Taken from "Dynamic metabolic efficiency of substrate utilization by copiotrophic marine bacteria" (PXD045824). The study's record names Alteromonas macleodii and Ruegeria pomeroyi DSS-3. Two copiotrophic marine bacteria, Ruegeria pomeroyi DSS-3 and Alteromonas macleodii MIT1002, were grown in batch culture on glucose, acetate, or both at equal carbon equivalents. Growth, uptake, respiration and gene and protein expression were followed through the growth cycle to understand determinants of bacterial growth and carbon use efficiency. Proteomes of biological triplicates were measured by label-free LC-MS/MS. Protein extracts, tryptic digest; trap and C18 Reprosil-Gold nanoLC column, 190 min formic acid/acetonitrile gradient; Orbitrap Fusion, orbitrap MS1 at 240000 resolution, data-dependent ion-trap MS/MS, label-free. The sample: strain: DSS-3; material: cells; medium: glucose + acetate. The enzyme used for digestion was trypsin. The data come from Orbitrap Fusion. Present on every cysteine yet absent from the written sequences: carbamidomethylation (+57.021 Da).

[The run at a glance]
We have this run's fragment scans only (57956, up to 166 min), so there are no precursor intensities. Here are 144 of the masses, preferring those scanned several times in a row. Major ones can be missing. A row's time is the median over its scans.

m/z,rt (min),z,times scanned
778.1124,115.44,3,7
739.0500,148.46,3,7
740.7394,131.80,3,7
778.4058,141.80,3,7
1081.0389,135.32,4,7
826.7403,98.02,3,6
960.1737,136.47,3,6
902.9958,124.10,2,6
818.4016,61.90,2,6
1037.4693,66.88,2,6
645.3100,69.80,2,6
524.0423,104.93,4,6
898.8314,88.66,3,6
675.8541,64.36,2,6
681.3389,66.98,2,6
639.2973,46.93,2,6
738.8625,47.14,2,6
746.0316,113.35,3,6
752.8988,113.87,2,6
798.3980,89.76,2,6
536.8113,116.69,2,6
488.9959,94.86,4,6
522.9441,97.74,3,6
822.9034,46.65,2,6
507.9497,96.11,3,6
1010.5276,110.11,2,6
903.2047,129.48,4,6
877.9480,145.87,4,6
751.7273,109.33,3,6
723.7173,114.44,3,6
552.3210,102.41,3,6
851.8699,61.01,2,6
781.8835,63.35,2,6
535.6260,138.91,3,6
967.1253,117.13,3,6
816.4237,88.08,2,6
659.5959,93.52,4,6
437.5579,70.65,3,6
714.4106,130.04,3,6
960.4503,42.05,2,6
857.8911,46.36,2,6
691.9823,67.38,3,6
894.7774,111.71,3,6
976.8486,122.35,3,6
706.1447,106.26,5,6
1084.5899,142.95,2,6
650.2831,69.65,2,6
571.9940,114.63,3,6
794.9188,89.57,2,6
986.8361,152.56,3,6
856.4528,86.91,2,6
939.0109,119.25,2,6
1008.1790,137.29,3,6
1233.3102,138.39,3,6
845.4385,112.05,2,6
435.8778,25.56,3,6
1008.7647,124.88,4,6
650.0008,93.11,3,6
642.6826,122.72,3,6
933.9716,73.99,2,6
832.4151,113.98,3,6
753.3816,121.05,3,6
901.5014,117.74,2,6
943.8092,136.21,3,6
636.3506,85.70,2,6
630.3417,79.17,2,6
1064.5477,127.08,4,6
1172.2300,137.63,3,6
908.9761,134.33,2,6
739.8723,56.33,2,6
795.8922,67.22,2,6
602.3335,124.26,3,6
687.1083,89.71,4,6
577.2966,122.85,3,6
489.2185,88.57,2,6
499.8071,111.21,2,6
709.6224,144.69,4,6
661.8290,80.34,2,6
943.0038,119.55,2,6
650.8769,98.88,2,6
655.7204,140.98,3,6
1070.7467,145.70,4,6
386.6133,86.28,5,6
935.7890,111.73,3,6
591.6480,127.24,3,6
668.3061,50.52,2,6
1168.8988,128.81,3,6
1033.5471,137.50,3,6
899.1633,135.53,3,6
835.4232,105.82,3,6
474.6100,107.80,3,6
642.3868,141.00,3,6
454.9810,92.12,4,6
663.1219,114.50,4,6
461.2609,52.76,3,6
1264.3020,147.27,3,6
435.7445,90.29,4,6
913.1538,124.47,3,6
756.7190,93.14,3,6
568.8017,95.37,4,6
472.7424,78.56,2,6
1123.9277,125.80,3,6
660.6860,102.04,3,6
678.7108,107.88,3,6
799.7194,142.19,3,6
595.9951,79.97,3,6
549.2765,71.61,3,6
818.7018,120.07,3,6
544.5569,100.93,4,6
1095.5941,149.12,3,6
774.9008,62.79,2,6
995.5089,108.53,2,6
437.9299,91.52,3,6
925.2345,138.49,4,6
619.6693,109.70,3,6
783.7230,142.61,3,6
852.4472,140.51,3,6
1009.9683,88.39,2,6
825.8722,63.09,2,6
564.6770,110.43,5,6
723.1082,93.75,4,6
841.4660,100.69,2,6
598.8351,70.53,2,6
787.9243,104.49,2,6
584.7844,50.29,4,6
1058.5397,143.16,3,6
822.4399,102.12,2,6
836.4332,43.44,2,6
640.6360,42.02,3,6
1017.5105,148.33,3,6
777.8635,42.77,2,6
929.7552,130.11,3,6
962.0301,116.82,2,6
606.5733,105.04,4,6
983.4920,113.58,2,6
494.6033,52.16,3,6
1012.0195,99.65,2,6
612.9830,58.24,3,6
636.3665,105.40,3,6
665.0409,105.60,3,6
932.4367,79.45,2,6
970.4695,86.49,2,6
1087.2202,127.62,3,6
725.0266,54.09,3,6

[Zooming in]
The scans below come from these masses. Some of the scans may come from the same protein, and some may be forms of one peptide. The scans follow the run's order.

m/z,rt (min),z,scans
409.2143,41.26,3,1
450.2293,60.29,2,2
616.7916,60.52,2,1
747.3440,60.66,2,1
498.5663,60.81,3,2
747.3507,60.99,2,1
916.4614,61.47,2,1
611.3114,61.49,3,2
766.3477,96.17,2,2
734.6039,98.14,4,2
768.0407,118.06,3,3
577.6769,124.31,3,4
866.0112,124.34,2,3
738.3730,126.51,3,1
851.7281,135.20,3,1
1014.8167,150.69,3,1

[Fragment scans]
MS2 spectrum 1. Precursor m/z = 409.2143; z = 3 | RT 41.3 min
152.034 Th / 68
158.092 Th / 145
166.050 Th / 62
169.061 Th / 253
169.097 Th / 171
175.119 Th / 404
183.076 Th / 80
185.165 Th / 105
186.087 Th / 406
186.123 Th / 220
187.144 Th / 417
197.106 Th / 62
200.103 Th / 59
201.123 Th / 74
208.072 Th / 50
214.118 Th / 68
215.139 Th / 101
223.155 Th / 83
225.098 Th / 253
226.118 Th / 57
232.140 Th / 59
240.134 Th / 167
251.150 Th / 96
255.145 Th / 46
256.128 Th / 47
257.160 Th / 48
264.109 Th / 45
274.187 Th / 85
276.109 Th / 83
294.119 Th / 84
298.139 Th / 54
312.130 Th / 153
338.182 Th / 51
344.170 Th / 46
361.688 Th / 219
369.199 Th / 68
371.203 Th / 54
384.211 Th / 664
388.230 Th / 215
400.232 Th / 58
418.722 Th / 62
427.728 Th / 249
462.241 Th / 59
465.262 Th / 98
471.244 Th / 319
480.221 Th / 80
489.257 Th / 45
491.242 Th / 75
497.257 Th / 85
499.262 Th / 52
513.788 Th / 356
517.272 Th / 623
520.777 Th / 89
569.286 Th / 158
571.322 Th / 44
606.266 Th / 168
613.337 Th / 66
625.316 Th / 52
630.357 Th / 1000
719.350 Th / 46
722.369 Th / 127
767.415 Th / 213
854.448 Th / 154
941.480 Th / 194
Annotation: 175.119 (y1 +R) | 274.187 (y2 +V) | 388.230 (y3 +N) | 517.272 (y4 +E) | 630.357 (y5 +L) | 767.415 (y6 +H) | 384.211 (y6(2+)) | 854.448 (y7 +S) | 427.728 (y7(2+)) | 941.480 (y8 +S) | 471.244 (y8(2+)) | 520.777 (y9(2+) +V) | 186.087 (b2 +AN) | 371.203 (y3-17) | 499.262 (y4-18) | 418.722 (y7-18(2+)) | 462.241 (y8-18(2+)) | 569.286 (y10-17(2+)) | 169.061 (b2-17) | 158.092 (a2) | 257.160 (a3) | 186.123 (internal NV-28) | 214.118 (internal NV) | 223.155 (internal HL-28) | 225.098 (internal SH) | 251.150 (internal HL) | 294.119 (internal SSH-18) | 312.130 (internal SSH) | 338.182 (internal SHL)
ID: ANVSSHLENVR - 0.99
Source protein: Lipoprotein (SPO1274, Q5LTY6)

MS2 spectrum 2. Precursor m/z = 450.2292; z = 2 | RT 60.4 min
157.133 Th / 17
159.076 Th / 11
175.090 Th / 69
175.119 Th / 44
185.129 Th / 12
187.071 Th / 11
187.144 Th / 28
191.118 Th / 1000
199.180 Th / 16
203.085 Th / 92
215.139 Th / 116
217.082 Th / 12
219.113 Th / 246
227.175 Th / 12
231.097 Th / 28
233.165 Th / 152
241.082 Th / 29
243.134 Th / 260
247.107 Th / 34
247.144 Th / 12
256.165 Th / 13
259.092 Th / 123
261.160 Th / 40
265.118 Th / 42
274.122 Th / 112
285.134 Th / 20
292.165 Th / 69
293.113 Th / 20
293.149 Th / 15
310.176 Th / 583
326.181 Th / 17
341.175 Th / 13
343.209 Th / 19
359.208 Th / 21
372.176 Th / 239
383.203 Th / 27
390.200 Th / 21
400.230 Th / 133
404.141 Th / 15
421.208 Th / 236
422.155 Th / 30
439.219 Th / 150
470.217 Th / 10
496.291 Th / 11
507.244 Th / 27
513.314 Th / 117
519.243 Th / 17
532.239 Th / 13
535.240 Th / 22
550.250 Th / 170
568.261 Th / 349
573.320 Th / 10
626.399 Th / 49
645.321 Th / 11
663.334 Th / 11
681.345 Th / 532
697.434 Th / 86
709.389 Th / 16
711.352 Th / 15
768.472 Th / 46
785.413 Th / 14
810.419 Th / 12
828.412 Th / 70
Annotation: 310.176 (y2 +YK) | 439.219 (y3 +E) | 568.261 (y4 +E) | 681.345 (y5 +I) | 341.175 (y5(2+)) | 828.412 (y6 +F) | 219.113 (b2 +AF) | 292.165 (y2-18) | 293.149 (y2-17) | 421.208 (y3-18) | 550.250 (y4-18) | 663.334 (y5-18) | 191.118 (a2) | 215.139 (internal IE-28) | 231.097 (internal EE-28) | 233.165 (internal FI-28) | 241.082 (internal EE-18) | 243.134 (internal IE) | 259.092 (internal EE) | 261.160 (internal FI) | 265.118 (internal EY-28) | 293.113 (internal EY) | 372.176 (internal IEE) | 390.200 (internal FIE) | 404.141 (internal EEY-18) | 422.155 (internal EEY) | 519.243 (internal FIEE) | 535.240 (internal IEEY)
ID: AFIEEYK - 0.99
Source protein: Branched-chain amino acid ABC transporter, periplasmic substrate-binding protein (SPO1846, Q5LSC2)

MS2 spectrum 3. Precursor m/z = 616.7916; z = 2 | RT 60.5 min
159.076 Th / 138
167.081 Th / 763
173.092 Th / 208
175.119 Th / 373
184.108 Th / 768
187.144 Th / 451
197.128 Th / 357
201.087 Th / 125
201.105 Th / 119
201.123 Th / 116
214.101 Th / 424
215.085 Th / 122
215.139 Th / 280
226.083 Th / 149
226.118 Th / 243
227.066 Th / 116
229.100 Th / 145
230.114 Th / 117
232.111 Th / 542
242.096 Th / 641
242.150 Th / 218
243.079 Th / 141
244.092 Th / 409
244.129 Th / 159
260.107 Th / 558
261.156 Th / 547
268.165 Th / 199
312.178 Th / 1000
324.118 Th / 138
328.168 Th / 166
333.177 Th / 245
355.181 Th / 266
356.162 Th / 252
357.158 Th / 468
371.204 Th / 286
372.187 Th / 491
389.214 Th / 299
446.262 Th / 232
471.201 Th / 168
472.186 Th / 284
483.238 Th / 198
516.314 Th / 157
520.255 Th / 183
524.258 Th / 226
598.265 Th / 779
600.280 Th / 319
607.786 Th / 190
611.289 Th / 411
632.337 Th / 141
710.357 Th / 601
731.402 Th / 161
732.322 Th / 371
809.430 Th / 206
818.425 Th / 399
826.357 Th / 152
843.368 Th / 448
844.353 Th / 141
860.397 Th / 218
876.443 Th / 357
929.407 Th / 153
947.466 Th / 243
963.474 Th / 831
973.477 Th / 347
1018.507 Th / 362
Annotation: 261.156 (y2 +NK) | 389.214 (y3 +Q) | 520.255 (y4 +M) | 860.397 (y7 +QDP) | 973.477 (y8 +I) | 260.107 (b2 +QM) | 244.129 (y2-17) | 371.204 (y3-18) | 372.187 (y3-17) | 600.280 (y5-17) | 843.368 (y7-17) | 242.096 (b2-18) | 243.079 (b2-17) | 355.181 (b3-18) | 356.162 (b3-17) | 483.238 (b4-18) | 598.265 (b5-18) | 826.357 (b7-18) | 232.111 (a2) | 607.786 (prec-18(2+)) | 357.158 (internal PMQ) | 471.201 (internal PMQN) | 472.186 (internal QDPM)
ID: QMIQDPMQNK - 0.99
Source protein: Branched-chain amino acid ABC transporter, periplasmic substrate-binding protein (SPO1846, Q5LSC2)
Further peaks fit a co-eluting peptide: AGTLNNENDLVVSPDHR/3 at m/z 617.64, with 175.119 (y1) | 230.114 (b3) | 312.178 (y2) | 524.258 (y4) | 611.289 (y5) | 710.357 (y6) | 809.430 (y7)

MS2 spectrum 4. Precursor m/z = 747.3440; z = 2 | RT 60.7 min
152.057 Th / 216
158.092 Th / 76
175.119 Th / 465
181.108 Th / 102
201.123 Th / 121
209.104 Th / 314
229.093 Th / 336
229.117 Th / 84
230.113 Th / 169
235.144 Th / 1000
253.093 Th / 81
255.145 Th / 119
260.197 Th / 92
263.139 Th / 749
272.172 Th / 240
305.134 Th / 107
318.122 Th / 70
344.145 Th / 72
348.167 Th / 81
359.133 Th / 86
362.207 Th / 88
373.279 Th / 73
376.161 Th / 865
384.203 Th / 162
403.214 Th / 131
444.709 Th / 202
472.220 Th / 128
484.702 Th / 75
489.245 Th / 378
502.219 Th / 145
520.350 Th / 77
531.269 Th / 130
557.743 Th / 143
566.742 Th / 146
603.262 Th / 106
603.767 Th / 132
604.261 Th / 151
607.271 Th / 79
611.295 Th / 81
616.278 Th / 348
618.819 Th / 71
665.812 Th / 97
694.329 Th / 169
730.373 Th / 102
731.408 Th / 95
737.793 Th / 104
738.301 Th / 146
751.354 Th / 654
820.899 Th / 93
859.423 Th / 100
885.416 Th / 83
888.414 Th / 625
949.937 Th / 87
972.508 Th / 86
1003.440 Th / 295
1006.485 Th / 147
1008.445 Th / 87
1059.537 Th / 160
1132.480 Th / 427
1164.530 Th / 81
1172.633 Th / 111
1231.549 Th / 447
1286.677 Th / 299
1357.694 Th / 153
Annotation: 175.119 (y1 +R) | 272.172 (y2 +P) | 403.214 (y3 +M) | 531.269 (y4 +Q) | 694.329 (y5 +Y) | 751.354 (y6 +G) | 888.414 (y7 +H) | 444.709 (y7(2+)) | 1003.440 (y8 +D) | 502.219 (y8(2+)) | 1132.480 (y9 +E) | 566.742 (y9(2+)) | 1231.549 (y10 +V) | 616.278 (y10(2+)) | 665.812 (y11(2+) +V) | 263.139 (b2 +YV) | 362.207 (b3 +V) | 158.092 (y1-17) | 255.145 (y2-17) | 557.743 (y9-18(2+)) | 607.271 (y10-18(2+)) | 235.144 (a2) | 201.123 (internal VE-28) | 229.117 (internal VE) | 253.093 (internal DH) | 344.145 (internal VED)
ID: YVVEDHGYQMPR - 0.99
Source protein: Branched-chain amino acid ABC transporter, periplasmic substrate-binding protein (SPO1846, Q5LSC2)

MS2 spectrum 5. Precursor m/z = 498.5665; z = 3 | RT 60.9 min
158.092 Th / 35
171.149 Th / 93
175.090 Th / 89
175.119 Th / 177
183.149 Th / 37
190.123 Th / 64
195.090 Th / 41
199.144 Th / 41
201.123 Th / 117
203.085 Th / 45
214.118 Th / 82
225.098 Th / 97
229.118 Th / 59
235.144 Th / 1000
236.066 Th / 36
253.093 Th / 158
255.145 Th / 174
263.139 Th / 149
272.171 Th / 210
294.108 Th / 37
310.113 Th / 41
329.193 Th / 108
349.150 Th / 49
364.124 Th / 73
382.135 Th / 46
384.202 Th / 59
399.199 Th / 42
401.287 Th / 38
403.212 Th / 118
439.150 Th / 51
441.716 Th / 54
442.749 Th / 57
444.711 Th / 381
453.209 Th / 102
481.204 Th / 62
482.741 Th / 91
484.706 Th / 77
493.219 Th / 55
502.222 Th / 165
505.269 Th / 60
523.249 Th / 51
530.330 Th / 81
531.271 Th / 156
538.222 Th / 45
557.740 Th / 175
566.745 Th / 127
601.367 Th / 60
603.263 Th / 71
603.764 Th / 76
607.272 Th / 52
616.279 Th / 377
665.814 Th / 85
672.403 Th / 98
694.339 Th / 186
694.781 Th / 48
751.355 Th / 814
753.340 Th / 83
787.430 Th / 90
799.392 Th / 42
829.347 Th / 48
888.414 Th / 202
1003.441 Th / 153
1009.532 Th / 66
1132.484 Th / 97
The same neutral mass as scan 4, at another charge and at about the same time. Recurring here: scan 4's y7, y7(2+), y8, y8(2+), y9, y9(2+), y10(2+) and y11(2+).
Annotation: 175.119 (y1 +R) | 272.171 (y2 +P) | 403.212 (y3 +M) | 531.271 (y4 +Q) | 694.339 (y5 +Y) | 751.355 (y6 +G) | 888.414 (y7 +H) | 444.711 (y7(2+)) | 1003.441 (y8 +D) | 502.222 (y8(2+)) | 1132.484 (y9 +E) | 566.745 (y9(2+)) | 616.279 (y10(2+) +V) | 665.814 (y11(2+) +V) | 263.139 (b2 +YV) | 158.092 (y1-17) | 255.145 (y2-17) | 493.219 (y8-18(2+)) | 557.740 (y9-18(2+)) | 607.272 (y10-18(2+)) | 235.144 (a2) | 171.149 (internal VV-28) | 199.144 (internal VV) | 201.123 (internal VE-28) | 225.098 (internal DH-28) | 229.118 (internal VE) | 253.093 (internal DH) | 310.113 (internal DHG) | 349.150 (internal GYQ) | 364.124 (internal EDH-18) | 382.135 (internal EDH) | 481.204 (internal VEDH)
ID: YVVEDHGYQMPR - 0.99
Source protein: Branched-chain amino acid ABC transporter, periplasmic substrate-binding protein (SPO1846, Q5LSC2)

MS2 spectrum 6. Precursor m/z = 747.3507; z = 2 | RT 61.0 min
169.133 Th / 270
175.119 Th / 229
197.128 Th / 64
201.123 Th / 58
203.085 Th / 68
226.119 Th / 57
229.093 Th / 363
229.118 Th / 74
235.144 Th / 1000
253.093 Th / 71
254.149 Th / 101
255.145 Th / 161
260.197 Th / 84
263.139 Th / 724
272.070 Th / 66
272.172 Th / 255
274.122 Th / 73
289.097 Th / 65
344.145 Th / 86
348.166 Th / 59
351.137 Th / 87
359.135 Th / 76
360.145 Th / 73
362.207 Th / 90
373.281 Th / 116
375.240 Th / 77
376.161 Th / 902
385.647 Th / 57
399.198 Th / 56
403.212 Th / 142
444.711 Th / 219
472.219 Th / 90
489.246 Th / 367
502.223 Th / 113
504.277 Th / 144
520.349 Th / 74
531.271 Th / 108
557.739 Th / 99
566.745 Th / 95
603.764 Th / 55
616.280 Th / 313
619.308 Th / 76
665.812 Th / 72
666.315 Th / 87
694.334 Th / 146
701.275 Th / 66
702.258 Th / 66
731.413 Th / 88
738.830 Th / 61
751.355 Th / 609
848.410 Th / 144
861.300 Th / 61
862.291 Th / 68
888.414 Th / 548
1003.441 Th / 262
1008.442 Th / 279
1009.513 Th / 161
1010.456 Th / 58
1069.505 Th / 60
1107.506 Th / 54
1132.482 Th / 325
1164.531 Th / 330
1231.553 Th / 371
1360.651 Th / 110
The same neutral mass as scan 5, at another charge and at about the same time. The peaks in common include scan 5's y7, y7(2+), y8, y8(2+), y9, y9(2+), y10(2+) and y11(2+).
Annotation: 175.119 (y1 +R) | 272.172 (y2 +P) | 403.212 (y3 +M) | 531.271 (y4 +Q) | 694.334 (y5 +Y) | 751.355 (y6 +G) | 888.414 (y7 +H) | 444.711 (y7(2+)) | 1003.441 (y8 +D) | 502.223 (y8(2+)) | 1132.482 (y9 +E) | 566.745 (y9(2+)) | 1231.553 (y10 +V) | 616.280 (y10(2+)) | 665.812 (y11(2+) +V) | 263.139 (b2 +YV) | 362.207 (b3 +V) | 255.145 (y2-17) | 557.739 (y9-18(2+)) | 235.144 (a2) | 738.830 (prec-17(2+)) | 201.123 (internal VE-28) | 229.118 (internal VE) | 253.093 (internal DH) | 344.145 (internal VED) | 666.315 (y11(2+) iso1)
ID: YVVEDHGYQMPR - 0.90
Source protein: Branched-chain amino acid ABC transporter, periplasmic substrate-binding protein (SPO1846, Q5LSC2)

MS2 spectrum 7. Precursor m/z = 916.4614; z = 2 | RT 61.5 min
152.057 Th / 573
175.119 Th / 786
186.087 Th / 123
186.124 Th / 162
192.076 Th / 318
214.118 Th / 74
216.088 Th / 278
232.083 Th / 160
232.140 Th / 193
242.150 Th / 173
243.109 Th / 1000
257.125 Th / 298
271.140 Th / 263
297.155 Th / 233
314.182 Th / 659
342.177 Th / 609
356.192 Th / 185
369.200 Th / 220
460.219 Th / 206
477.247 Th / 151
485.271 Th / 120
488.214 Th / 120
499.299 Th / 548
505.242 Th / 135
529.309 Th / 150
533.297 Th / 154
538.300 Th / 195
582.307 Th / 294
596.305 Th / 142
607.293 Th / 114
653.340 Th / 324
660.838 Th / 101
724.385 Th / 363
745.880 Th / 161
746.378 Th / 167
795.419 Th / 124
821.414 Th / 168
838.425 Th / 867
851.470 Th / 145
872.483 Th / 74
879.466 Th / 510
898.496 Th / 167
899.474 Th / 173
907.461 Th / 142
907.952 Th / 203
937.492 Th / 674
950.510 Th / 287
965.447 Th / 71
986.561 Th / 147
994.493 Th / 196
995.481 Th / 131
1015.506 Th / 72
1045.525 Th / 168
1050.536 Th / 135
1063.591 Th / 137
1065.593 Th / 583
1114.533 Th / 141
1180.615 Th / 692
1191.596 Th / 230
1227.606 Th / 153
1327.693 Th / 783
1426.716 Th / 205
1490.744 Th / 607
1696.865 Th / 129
Annotation: 175.119 (y1 +R) | 232.140 (y2 +G) | 369.200 (y3 +H) | 582.307 (y6 +GGV) | 653.340 (y7 +A) | 724.385 (y8 +A) | 838.425 (y9 +N) | 937.492 (y10 +V) | 1065.593 (y11 +K) | 533.297 (y11(2+)) | 1180.615 (y12 +D) | 1327.693 (y13 +F) | 1490.744 (y14 +Y) | 745.880 (y14(2+)) | 795.419 (y15(2+) +V) | 243.109 (b3 +GAN) | 342.177 (b4 +V) | 505.242 (b5 +Y) | 994.493 (b9) | 821.414 (y9-17) | 488.214 (b5-17) | 314.182 (a4) | 477.247 (a5) | 907.461 (prec-18(2+)) | 907.952 (prec-17(2+)) | 186.087 (internal AN) | 186.124 (internal NV-28) | 214.118 (internal NV) | 257.125 (internal NAA) | 356.192 (internal VNAA) | 746.378 (y14(2+) iso1)
ID: GANVYFDKVNAAGGVHGR - 0.99
Source protein: Branched-chain amino acid ABC transporter, periplasmic substrate-binding protein (SPO1846, Q5LSC2)

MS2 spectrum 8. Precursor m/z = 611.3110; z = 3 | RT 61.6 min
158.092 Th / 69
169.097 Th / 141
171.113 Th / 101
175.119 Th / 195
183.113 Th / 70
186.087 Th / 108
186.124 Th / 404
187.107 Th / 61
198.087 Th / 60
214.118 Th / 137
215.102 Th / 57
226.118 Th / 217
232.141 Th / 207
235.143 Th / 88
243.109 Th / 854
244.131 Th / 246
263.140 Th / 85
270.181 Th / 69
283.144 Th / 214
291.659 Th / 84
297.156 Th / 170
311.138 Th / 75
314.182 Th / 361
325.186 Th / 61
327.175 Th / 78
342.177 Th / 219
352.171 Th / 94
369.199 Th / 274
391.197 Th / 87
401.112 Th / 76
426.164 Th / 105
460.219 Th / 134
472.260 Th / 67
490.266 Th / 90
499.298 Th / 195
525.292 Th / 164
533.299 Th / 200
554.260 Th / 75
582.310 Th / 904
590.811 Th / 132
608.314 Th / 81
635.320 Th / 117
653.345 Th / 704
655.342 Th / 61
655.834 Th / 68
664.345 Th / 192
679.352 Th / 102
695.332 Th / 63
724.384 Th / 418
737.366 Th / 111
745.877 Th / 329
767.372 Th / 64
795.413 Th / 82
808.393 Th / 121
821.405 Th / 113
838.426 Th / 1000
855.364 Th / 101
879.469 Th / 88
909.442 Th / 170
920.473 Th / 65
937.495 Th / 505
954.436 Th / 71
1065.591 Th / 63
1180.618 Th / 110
The same neutral mass as scan 7, in a different charge state and at about the same time. Recurring here: that scan's y8, y9, y10, y11, y11(2+), y12, y14(2+) and y15(2+).
Annotation: 175.119 (y1 +R) | 232.141 (y2 +G) | 369.199 (y3 +H) | 525.292 (y5 +GV) | 582.310 (y6 +G) | 291.659 (y6(2+)) | 653.345 (y7 +A) | 327.175 (y7(2+)) | 724.384 (y8 +A) | 838.426 (y9 +N) | 937.495 (y10 +V) | 1065.591 (y11 +K) | 533.299 (y11(2+)) | 1180.618 (y12 +D) | 590.811 (y12(2+)) | 664.345 (y13(2+) +F) | 745.877 (y14(2+) +Y) | 795.413 (y15(2+) +V) | 243.109 (b3 +GAN) | 342.177 (b4 +V) | 158.092 (y1-17) | 352.171 (y3-17) | 283.144 (y6-17(2+)) | 821.405 (y9-17) | 920.473 (y10-17) | 655.342 (y13-18(2+)) | 655.834 (y13-17(2+)) | 737.366 (y14-17(2+)) | 314.182 (a4) | 186.087 (internal AN) | 186.124 (internal NV-28) | 214.118 (internal NV) | 235.143 (internal VY-28) | 244.131 (internal DK) | 263.140 (internal VY) | 311.138 (internal YF) | 391.197 (internal FDK) | 426.164 (internal YFD) | 490.266 (internal FDKV) | 554.260 (internal YFDK)
ID: GANVYFDKVNAAGGVHGR - 0.99
Source protein: Branched-chain amino acid ABC transporter, periplasmic substrate-binding protein (SPO1846, Q5LSC2)
Further peaks fit a co-eluting peptide: VAVVCGYGDVGK/2 at m/z 612.31, with 171.113 (b2) | 270.181 (b3) | 695.332 (y7) | 855.364 (y8) | 954.436 (y9)

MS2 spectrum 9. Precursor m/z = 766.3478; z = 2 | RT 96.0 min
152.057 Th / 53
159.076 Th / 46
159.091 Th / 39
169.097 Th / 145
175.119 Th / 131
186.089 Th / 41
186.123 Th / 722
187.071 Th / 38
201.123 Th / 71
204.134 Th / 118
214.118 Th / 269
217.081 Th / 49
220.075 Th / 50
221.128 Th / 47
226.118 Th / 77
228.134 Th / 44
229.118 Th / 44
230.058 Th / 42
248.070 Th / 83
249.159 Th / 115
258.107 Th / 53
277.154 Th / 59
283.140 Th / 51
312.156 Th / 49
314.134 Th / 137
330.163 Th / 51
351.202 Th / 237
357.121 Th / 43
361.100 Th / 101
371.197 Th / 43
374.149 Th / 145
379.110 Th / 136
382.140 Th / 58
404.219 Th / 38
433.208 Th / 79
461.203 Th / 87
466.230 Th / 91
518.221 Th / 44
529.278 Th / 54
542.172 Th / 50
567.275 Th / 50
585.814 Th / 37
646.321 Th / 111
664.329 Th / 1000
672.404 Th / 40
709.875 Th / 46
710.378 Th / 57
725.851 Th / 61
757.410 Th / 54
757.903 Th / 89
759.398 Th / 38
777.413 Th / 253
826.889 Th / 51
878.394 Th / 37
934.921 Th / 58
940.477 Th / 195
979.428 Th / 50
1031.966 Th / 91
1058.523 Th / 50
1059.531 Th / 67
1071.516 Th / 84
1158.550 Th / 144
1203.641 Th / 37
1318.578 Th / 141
Annotation: 204.134 (y2 +GK) | 351.202 (y3 +F) | 466.230 (y4 +D) | 567.275 (y5 +T) | 664.329 (y6 +P) | 777.413 (y7 +L) | 940.477 (y8 +Y) | 1071.516 (y9 +M) | 1158.550 (y10 +S) | 1318.578 (y11 +C) | 214.118 (b2 +NV) | 374.149 (b3 +C) | 646.321 (y6-18) | 759.398 (y7-18) | 357.121 (b3-17) | 186.123 (a2) | 217.081 (internal TD) | 220.075 (internal CS-28) | 230.058 (internal CS-18) | 248.070 (internal CS) | 249.159 (internal YL-28) | 277.154 (internal YL) | 314.134 (internal PTD) | 361.100 (internal CSM-18) | 379.110 (internal CSM) | 382.140 (internal SMY) | 461.203 (internal PTDF) | 518.221 (internal PTDFG) | 542.172 (internal CSMY)
ID: NVCSMYLPTDFGK - 0.99
Source protein: Branched-chain amino acid ABC transporter, periplasmic substrate-binding protein (SPO1846, Q5LSC2)

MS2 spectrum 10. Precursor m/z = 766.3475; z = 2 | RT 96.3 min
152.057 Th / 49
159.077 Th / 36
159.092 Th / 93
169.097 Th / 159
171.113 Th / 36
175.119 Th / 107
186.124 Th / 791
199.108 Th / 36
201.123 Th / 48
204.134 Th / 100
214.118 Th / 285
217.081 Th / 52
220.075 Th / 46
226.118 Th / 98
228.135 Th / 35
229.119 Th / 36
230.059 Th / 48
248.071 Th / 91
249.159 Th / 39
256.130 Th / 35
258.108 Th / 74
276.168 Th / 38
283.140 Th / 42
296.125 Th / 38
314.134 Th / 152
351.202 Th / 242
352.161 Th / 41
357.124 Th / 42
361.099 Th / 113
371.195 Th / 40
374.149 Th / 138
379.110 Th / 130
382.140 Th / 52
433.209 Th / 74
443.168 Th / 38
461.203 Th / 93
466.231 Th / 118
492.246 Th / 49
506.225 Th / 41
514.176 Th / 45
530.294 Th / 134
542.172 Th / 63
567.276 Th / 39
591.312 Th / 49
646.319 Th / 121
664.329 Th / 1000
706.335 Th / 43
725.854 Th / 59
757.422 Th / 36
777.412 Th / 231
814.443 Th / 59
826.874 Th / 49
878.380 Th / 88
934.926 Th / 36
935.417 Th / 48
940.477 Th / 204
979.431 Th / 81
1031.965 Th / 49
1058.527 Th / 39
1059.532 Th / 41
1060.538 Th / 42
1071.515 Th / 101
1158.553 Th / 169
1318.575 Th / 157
Same precursor as scan 9 and at about the same time. Recurring here: scan 9's y4, y5, y6, y7, y8, y9, y10 and y11.
Annotation: 204.134 (y2 +GK) | 351.202 (y3 +F) | 466.231 (y4 +D) | 567.276 (y5 +T) | 664.329 (y6 +P) | 777.412 (y7 +L) | 940.477 (y8 +Y) | 1071.515 (y9 +M) | 1158.553 (y10 +S) | 1318.575 (y11 +C) | 214.118 (b2 +NV) | 374.149 (b3 +C) | 646.319 (y6-18) | 357.124 (b3-17) | 443.168 (b4-18) | 186.124 (a2) | 171.113 (internal PT-28) | 199.108 (internal PT) | 217.081 (internal TD) | 220.075 (internal CS-28) | 230.059 (internal CS-18) | 248.071 (internal CS) | 296.125 (internal PTD-18) | 314.134 (internal PTD) | 361.099 (internal CSM-18) | 379.110 (internal CSM) | 382.140 (internal SMY) | 461.203 (internal PTDF) | 542.172 (internal CSMY)
ID: NVCSMYLPTDFGK - 0.99
Source protein: Branched-chain amino acid ABC transporter, periplasmic substrate-binding protein (SPO1846, Q5LSC2)

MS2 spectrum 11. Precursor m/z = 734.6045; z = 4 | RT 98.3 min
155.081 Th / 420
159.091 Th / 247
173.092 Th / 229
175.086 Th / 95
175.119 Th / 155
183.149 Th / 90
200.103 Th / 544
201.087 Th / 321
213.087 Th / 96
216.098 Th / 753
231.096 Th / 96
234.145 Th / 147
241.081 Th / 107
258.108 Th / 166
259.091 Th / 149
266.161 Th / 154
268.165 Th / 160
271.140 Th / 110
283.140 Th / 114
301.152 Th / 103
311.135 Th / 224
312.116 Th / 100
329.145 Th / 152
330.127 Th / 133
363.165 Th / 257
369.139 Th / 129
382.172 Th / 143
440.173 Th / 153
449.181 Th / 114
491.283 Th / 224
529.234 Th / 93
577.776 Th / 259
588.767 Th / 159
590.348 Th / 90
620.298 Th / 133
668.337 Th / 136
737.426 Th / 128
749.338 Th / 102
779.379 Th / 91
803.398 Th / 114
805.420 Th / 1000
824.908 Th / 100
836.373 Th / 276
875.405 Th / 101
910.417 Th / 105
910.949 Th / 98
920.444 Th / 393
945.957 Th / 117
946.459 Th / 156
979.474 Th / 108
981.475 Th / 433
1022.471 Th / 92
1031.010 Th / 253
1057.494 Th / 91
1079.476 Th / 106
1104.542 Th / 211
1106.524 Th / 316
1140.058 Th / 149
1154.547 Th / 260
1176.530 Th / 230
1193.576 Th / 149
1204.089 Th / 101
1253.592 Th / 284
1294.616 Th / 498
Annotation: 234.145 (y2 +SK) | 491.283 (y5 +GSL) | 590.348 (y6 +V) | 737.426 (y7 +F) | 1294.616 (y12) | 945.957 (y17(2+)) | 981.475 (y18(2+) +A) | 1031.010 (y19(2+) +V) | 1104.542 (y20(2+) +F) | 1140.058 (y21(2+) +A) | 1204.089 (y23(2+) +GA) | 200.103 (b3 +AGA) | 329.145 (b4 +E) | 311.135 (b4-18) | 440.173 (b5-18) | 301.152 (a4) | 258.108 (internal GAE) | 271.140 (internal AGAA) | 330.127 (internal AEE) | 946.459 (y17(2+) iso1)
ID: AGAEEAGAAFVAETTHKPDETDFVGSLSK - 0.90
Source protein: Branched-chain amino acid ABC transporter, periplasmic substrate-binding protein (SPO1846, Q5LSC2)
Further peaks fit a co-eluting peptide: CTPIYEEMPGWSESTEGAR/3 at m/z 733.98, with 175.119 (y1) | 620.298 (y6) | 749.338 (y7) | 836.373 (y8) | 1079.476 (y10) | 1176.530 (y11)

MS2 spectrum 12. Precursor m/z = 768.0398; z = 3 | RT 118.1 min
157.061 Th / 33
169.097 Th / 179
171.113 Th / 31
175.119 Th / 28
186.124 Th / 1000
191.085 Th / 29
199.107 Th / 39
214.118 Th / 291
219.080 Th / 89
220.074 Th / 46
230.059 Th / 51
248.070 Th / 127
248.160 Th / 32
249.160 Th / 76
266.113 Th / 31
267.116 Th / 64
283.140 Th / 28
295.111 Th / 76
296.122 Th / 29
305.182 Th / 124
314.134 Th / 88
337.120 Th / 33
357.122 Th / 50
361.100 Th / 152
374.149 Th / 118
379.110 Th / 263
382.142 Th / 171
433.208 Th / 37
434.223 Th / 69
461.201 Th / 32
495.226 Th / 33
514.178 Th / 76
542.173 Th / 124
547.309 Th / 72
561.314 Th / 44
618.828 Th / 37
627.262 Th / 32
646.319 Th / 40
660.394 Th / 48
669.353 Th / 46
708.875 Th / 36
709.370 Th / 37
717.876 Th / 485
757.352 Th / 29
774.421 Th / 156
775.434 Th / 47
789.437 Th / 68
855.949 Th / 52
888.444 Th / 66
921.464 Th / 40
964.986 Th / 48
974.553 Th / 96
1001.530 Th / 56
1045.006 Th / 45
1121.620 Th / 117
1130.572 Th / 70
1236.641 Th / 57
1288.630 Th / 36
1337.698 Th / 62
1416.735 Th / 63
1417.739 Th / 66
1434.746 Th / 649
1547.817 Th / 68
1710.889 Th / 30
Compared with scan 9, the neutral mass is about 770.42 Da heavier. The peaks in common include scan 9's b2 and b3. Shifted by that mass: that scan's y2 to 974.553 (y9 here), y3 to 1121.620 (y10 here), y4 to 1236.641 (y11 here), y5 to 1337.698 (y12 here), y6 to 1434.746 (y13 here).
Annotation: 248.160 (y2 +TK) | 305.182 (y3 +G) | 434.223 (y4 +E) | 547.309 (y5 +L) | 660.394 (y6 +I) | 789.437 (y7 +E) | 974.553 (y9 +GK) | 1121.620 (y10 +F) | 561.314 (y10(2+)) | 1236.641 (y11 +D) | 618.828 (y11(2+)) | 1337.698 (y12 +T) | 669.353 (y12(2+)) | 1434.746 (y13 +P) | 717.876 (y13(2+)) | 1547.817 (y14 +L) | 774.421 (y14(2+)) | 1710.889 (y15 +Y) | 855.949 (y15(2+)) | 921.464 (y16(2+) +M) | 964.986 (y17(2+) +S) | 1045.006 (y18(2+) +C) | 214.118 (b2 +NV) | 374.149 (b3 +C) | 757.352 (b13(2+)) | 1416.735 (y13-18) | 708.875 (y13-18(2+)) | 709.370 (y13-17(2+)) | 357.122 (b3-17) | 186.124 (a2) | 171.113 (internal PT-28) | 191.085 (internal SM-28) | 199.107 (internal PT) | 219.080 (internal SM) | 220.074 (internal CS-28) | 230.059 (internal CS-18) | 248.070 (internal CS) | 267.116 (internal MY-28) | 295.111 (internal MY) | 296.122 (internal PTD-18) | 314.134 (internal PTD) | 361.100 (internal CSM-18) | 379.110 (internal CSM) | 382.142 (internal SMY) | 461.201 (internal PTDF) | 495.226 (internal SMYL) | 542.173 (internal CSMY) | 646.319 (internal PTDFGK) | 1417.739 (y13-18 iso1)
ID: NVCSMYLPTDFGKEILEGTK - 0.99
Source protein: Branched-chain amino acid ABC transporter, periplasmic substrate-binding protein (SPO1846, Q5LSC2)

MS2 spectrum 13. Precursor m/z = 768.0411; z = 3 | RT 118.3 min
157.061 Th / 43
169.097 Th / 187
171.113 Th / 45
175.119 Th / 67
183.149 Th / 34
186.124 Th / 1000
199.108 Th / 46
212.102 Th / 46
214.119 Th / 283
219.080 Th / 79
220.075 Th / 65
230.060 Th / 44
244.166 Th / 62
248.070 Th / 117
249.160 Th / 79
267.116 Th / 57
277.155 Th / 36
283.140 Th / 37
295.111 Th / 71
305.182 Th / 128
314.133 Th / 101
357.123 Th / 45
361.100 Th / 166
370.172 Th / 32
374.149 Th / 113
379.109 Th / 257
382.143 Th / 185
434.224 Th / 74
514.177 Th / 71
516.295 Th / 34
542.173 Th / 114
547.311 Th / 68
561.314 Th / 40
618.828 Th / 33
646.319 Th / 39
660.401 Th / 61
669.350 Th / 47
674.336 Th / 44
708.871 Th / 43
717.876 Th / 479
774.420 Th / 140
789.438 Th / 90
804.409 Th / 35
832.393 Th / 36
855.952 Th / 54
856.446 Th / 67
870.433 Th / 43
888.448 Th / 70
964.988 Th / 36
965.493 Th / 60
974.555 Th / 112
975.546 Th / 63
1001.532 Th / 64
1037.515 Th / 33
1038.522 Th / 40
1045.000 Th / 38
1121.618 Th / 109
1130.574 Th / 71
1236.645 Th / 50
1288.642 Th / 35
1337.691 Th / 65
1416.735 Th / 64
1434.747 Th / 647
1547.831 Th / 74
The same precursor as scan 12 and at about the same time. Shared peaks include that scan's y12(2+), y13, y13(2+), y14, y14(2+), y15(2+), y17(2+) and y18(2+).
Annotation: 305.182 (y3 +GTK) | 434.224 (y4 +E) | 547.311 (y5 +L) | 789.438 (y7 +EI) | 974.555 (y9 +GK) | 1121.618 (y10 +F) | 561.314 (y10(2+)) | 1236.645 (y11 +D) | 618.828 (y11(2+)) | 1337.691 (y12 +T) | 669.350 (y12(2+)) | 1434.747 (y13 +P) | 717.876 (y13(2+)) | 1547.831 (y14 +L) | 774.420 (y14(2+)) | 855.952 (y15(2+) +Y) | 964.988 (y17(2+) +SM) | 1045.000 (y18(2+) +C) | 214.119 (b2 +NV) | 374.149 (b3 +C) | 1416.735 (y13-18) | 708.871 (y13-18(2+)) | 357.123 (b3-17) | 186.124 (a2) | 171.113 (internal PT-28) | 199.108 (internal PT) | 219.080 (internal SM) | 220.075 (internal CS-28) | 230.060 (internal CS-18) | 248.070 (internal CS) | 249.160 (internal YL-28) | 267.116 (internal MY-28) | 277.155 (internal YL) | 295.111 (internal MY) | 314.133 (internal PTD) | 361.100 (internal CSM-18) | 379.109 (internal CSM) | 382.143 (internal SMY) | 542.173 (internal CSMY) | 646.319 (internal PTDFGK) | 856.446 (y15(2+) iso1) | 965.493 (y17(2+) iso1)
ID: NVCSMYLPTDFGKEILEGTK - 0.99
Source protein: Branched-chain amino acid ABC transporter, periplasmic substrate-binding protein (SPO1846, Q5LSC2)

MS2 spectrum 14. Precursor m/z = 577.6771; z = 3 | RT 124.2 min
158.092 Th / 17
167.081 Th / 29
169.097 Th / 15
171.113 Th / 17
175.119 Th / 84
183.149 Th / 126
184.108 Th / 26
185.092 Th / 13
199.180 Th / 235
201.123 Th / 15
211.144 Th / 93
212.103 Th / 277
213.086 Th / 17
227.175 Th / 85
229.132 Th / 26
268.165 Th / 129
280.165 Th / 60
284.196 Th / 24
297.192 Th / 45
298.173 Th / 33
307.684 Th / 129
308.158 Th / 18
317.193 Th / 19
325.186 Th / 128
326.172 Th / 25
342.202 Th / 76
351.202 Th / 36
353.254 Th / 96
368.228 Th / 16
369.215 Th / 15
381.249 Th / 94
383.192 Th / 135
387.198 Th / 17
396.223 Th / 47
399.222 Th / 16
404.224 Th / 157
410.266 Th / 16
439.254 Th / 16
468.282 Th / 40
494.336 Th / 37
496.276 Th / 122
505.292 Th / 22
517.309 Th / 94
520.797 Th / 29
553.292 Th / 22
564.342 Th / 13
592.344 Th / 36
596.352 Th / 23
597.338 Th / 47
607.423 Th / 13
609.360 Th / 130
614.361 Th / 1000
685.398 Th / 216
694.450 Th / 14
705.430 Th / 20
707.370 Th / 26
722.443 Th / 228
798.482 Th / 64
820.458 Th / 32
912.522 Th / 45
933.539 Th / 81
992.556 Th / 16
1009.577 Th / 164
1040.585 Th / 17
Annotation: 175.119 (y1 +R) | 317.193 (y3 +AA) | 404.224 (y4 +S) | 517.309 (y5 +L) | 614.361 (y6 +P) | 307.684 (y6(2+)) | 685.398 (y7 +A) | 798.482 (y8 +I) | 912.522 (y9 +N) | 1009.577 (y10 +P) | 505.292 (y10(2+)) | 227.175 (b2 +LI) | 342.202 (b3 +D) | 439.254 (b4 +P) | 609.360 (b6 +LG) | 722.443 (b7 +I) | 933.539 (b9 +PN) | 158.092 (y1-17) | 229.132 (y2-17) | 387.198 (y4-17) | 596.352 (y6-18) | 597.338 (y6-17) | 992.556 (y10-17) | 199.180 (a2) | 694.450 (a7) | 169.097 (internal AP) | 171.113 (internal LG) | 183.149 (internal PL-28) | 184.108 (internal PN-28) | 185.092 (internal DP-28) | 201.123 (internal LS) | 211.144 (internal PL) | 212.103 (internal PN) | 213.086 (internal DP) | 268.165 (internal PLG) | 280.165 (internal PLS-18) | 284.196 (internal LGI) | 298.173 (internal PLS) | 325.186 (internal IPN) | 326.172 (internal IDP) | 369.215 (internal APLS) | 381.249 (internal PLGI) | 383.192 (internal DPLG) | 396.223 (internal PNIA) | 592.344 (internal PLGIPN)
ID: LIDPLGIPNIAPLSAAR - 0.99
Source protein: Branched-chain amino acid ABC transporter, periplasmic substrate-binding protein (SPO1846, Q5LSC2)

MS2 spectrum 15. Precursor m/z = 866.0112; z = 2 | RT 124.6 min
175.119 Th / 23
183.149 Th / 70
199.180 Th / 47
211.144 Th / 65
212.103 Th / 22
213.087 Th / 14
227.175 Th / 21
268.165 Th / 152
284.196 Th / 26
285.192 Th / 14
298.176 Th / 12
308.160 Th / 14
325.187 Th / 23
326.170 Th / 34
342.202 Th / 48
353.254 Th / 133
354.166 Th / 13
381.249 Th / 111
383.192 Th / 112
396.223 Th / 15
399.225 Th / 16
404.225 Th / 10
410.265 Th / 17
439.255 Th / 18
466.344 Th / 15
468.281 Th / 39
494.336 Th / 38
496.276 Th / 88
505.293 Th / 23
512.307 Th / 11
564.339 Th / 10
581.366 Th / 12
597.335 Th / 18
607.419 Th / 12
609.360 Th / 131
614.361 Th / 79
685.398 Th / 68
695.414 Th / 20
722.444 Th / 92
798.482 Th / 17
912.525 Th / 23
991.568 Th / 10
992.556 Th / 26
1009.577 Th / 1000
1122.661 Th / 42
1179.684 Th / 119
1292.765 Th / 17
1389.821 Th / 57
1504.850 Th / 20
The same neutral mass as scan 14, in a different charge state and at about the same time. The peaks in common include that scan's y1, y4, y6, y7, y8, y9, y10 and y10(2+).
Annotation: 175.119 (y1 +R) | 404.225 (y4 +SAA) | 614.361 (y6 +PL) | 685.398 (y7 +A) | 798.482 (y8 +I) | 912.525 (y9 +N) | 1009.577 (y10 +P) | 505.293 (y10(2+)) | 1122.661 (y11 +I) | 1179.684 (y12 +G) | 1292.765 (y13 +L) | 1389.821 (y14 +P) | 695.414 (y14(2+)) | 1504.850 (y15 +D) | 227.175 (b2 +LI) | 342.202 (b3 +D) | 439.255 (b4 +P) | 609.360 (b6 +LG) | 722.444 (b7 +I) | 597.335 (y6-17) | 991.568 (y10-18) | 992.556 (y10-17) | 199.180 (a2) | 581.366 (a6) | 183.149 (internal PL-28) | 211.144 (internal PL) | 212.103 (internal PN) | 213.087 (internal DP) | 268.165 (internal PLG) | 284.196 (internal LGI) | 298.176 (internal PLS) | 325.187 (internal IPN) | 326.170 (internal IDP) | 381.249 (internal PLGI) | 383.192 (internal DPLG) | 396.223 (internal PNIA)
ID: LIDPLGIPNIAPLSAAR - 0.99
Source protein: Branched-chain amino acid ABC transporter, periplasmic substrate-binding protein (SPO1846, Q5LSC2)

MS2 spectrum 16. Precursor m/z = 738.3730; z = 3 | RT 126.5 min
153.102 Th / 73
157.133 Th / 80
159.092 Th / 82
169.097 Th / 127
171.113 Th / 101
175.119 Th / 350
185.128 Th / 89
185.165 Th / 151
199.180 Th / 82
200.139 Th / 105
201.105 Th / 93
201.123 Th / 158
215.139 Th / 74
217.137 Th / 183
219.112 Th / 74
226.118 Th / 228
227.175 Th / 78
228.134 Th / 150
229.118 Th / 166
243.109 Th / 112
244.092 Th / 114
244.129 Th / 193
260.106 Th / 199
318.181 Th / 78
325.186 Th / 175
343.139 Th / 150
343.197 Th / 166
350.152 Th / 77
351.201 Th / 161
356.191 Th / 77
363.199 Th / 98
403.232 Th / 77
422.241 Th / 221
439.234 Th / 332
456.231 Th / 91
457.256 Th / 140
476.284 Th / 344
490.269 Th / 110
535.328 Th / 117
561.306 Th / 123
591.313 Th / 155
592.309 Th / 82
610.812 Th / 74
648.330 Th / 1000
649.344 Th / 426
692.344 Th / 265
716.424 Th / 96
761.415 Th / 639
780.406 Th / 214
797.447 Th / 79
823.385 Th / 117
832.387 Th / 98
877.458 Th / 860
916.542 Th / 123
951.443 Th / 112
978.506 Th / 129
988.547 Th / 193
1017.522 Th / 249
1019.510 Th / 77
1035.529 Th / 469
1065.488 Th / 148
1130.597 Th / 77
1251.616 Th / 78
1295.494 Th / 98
Annotation: 351.201 (y3 +GFK) | 422.241 (y4 +A) | 535.328 (y5 +L) | 325.186 (y6(2+) +N) | 780.406 (y7 +M) | 877.458 (y8 +P) | 439.234 (y8(2+)) | 978.506 (y9 +T) | 1035.529 (y10 +G) | 244.129 (b2 +DK) | 343.197 (b3 +V) | 490.269 (b4 +F) | 561.306 (b5 +A) | 692.344 (b6 +M) | 823.385 (b7 +M) | 951.443 (b8 +Q) | 1065.488 (b9 +N) | 1017.522 (y10-18) | 1130.597 (y11-18) | 226.118 (b2-18) | 318.181 (internal VFA) | 350.152 (internal FAM) | 356.191 (internal QNL) | 456.231 (internal PMNL)
ID: DKVFAMMQNLGTPMNLAGFK - 0.70; else DKVFAMMQNLGTPMNIAGFK - 0.20
These differ only by I and L, which have the same mass.
Source protein: Branched-chain amino acid ABC transporter, periplasmic substrate-binding protein (SPO1846, Q5LSC2)

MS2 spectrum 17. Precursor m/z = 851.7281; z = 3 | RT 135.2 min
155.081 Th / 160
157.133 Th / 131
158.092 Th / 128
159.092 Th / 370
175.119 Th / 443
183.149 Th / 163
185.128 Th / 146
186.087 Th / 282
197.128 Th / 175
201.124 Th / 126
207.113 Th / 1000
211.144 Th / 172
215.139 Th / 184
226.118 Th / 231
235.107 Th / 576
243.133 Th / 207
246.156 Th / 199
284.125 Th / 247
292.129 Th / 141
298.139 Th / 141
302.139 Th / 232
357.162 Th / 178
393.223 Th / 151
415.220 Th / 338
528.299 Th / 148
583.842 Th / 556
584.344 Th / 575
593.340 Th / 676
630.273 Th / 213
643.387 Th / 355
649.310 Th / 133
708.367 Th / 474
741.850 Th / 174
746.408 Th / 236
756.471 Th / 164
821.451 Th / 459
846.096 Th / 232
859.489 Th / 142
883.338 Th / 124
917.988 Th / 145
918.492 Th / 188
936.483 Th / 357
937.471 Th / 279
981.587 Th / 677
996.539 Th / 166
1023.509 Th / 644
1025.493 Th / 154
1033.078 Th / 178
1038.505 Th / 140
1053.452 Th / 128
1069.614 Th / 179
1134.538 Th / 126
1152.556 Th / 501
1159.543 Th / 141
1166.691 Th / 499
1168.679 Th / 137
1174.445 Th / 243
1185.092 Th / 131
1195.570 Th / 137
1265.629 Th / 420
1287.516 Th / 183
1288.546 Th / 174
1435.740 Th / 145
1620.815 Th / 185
Annotation: none made
ID: unassigned
Several fragments fit a peptide of similar m/z: YAGWDSDHGQGILESDLDSLFAR/3 at m/z 851.39, with 175.119 (y1) | 235.107 (b2) | 246.156 (y2) | 292.129 (b3) | 393.223 (y3) | 593.340 (y5) | 708.367 (y6) | 821.451 (y7) | 936.483 (y8) | 1023.509 (y9) | 1152.556 (y10) | 1265.629 (y11) | 1435.740 (y13) | 1620.815 (y15)

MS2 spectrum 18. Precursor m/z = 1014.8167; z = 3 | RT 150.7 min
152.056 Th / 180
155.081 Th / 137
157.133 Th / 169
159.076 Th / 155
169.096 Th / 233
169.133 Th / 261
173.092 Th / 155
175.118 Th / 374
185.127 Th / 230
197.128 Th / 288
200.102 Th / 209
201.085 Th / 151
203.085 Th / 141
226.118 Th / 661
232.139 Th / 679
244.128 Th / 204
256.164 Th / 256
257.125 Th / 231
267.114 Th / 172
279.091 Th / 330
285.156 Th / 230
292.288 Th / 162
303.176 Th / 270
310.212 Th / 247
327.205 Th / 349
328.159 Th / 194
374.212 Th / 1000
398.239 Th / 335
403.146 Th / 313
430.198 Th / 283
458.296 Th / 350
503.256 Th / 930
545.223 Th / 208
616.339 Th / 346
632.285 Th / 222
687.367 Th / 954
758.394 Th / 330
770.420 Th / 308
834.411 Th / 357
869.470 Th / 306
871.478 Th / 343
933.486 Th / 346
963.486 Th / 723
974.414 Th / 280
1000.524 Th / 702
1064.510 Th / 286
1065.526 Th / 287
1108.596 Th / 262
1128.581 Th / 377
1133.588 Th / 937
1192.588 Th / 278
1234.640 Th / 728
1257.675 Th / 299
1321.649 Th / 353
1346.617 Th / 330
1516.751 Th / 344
Annotation: 175.118 (y1 +R) | 232.139 (y2 +G) | 303.176 (y3 +A) | 374.212 (y4 +A) | 503.256 (y5 +E) | 616.339 (y6 +L) | 687.367 (y7 +A) | 834.411 (y8 +M(+15.99)) | 933.486 (y9 +V) | 1064.510 (y10 +M) | 1192.588 (y11 +Q) | 244.128 (b3 +AAT) | 430.198 (b5 +GE) | 545.223 (b6 +D) | 974.414 (b10) | 1346.617 (b14) | 1000.524 (y10-64) | 1128.581 (y11-64) | 226.118 (b3-18) | 155.081 (internal AT-18) | 157.133 (internal AL-28) | 159.076 (internal TG) | 173.092 (internal AT) | 185.127 (internal AL) | 200.102 (internal AQ) | 201.085 (internal EA) | 203.085 (internal AM) | 257.125 (internal QQ) | 328.159 (internal AQQ) | 403.146 (internal TGED) | 632.285 (internal PQGFAM)
ID: AATGEDPQGFAMLGYAAAQQMVM(+15.99)ALEAAGR - 0.90
Source protein: Branched-chain amino acid ABC transporter, periplasmic substrate-binding protein (SPO1846, Q5LSC2)

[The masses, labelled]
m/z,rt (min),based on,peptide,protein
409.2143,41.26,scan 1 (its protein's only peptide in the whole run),ANVSSHLENVR,Lipoprotein (Q5LTY6) (rests on one peptide)
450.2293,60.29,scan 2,AFIEEYK,"Branched-chain amino acid ABC transporter, periplasmic substrate-binding protein (Q5LSC2)"
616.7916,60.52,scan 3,QMIQDPMQNK,"Branched-chain amino acid ABC transporter, periplasmic substrate-binding protein (Q5LSC2)"
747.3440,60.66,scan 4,YVVEDHGYQMPR,"Branched-chain amino acid ABC transporter, periplasmic substrate-binding protein (Q5LSC2)"
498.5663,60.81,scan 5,YVVEDHGYQMPR,"Branched-chain amino acid ABC transporter, periplasmic substrate-binding protein (Q5LSC2)"
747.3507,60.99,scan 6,YVVEDHGYQMPR,"Branched-chain amino acid ABC transporter, periplasmic substrate-binding protein (Q5LSC2)"
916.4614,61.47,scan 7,GANVYFDKVNAAGGVHGR,"Branched-chain amino acid ABC transporter, periplasmic substrate-binding protein (Q5LSC2)"
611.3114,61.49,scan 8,GANVYFDKVNAAGGVHGR,"Branched-chain amino acid ABC transporter, periplasmic substrate-binding protein (Q5LSC2)"
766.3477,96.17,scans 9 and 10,NVCSMYLPTDFGK,"Branched-chain amino acid ABC transporter, periplasmic substrate-binding protein (Q5LSC2)"
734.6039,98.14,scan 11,AGAEEAGAAFVAETTHKPDETDFVGSLSK,"Branched-chain amino acid ABC transporter, periplasmic substrate-binding protein (Q5LSC2)"
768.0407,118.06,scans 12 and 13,NVCSMYLPTDFGKEILEGTK,"Branched-chain amino acid ABC transporter, periplasmic substrate-binding protein (Q5LSC2)"
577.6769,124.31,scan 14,LIDPLGIPNIAPLSAAR,"Branched-chain amino acid ABC transporter, periplasmic substrate-binding protein (Q5LSC2)"
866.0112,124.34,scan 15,LIDPLGIPNIAPLSAAR,"Branched-chain amino acid ABC transporter, periplasmic substrate-binding protein (Q5LSC2)"
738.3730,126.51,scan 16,DKVFAMMQNLGTPMNLAGFK (I or L uncertain),"Branched-chain amino acid ABC transporter, periplasmic substrate-binding protein (Q5LSC2)"
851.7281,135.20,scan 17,unassigned,-
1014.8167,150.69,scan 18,AATGEDPQGFAMLGYAAAQQMVM(+15.99)ALEAAGR,"Branched-chain amino acid ABC transporter, periplasmic substrate-binding protein (Q5LSC2)"

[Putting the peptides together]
- Scans 2, 3, 4, 5, 6, 7, 8, 9, 10, 11, 12, 13, 14, 15, 16 and 18: 10 peptides of Branched-chain amino acid ABC transporter, periplasmic substrate-binding protein (SPO1846, Q5LSC2). These scans cover residues 55-72, 76-87, 99-145, 171-219 and 296-332 of its 386 residues.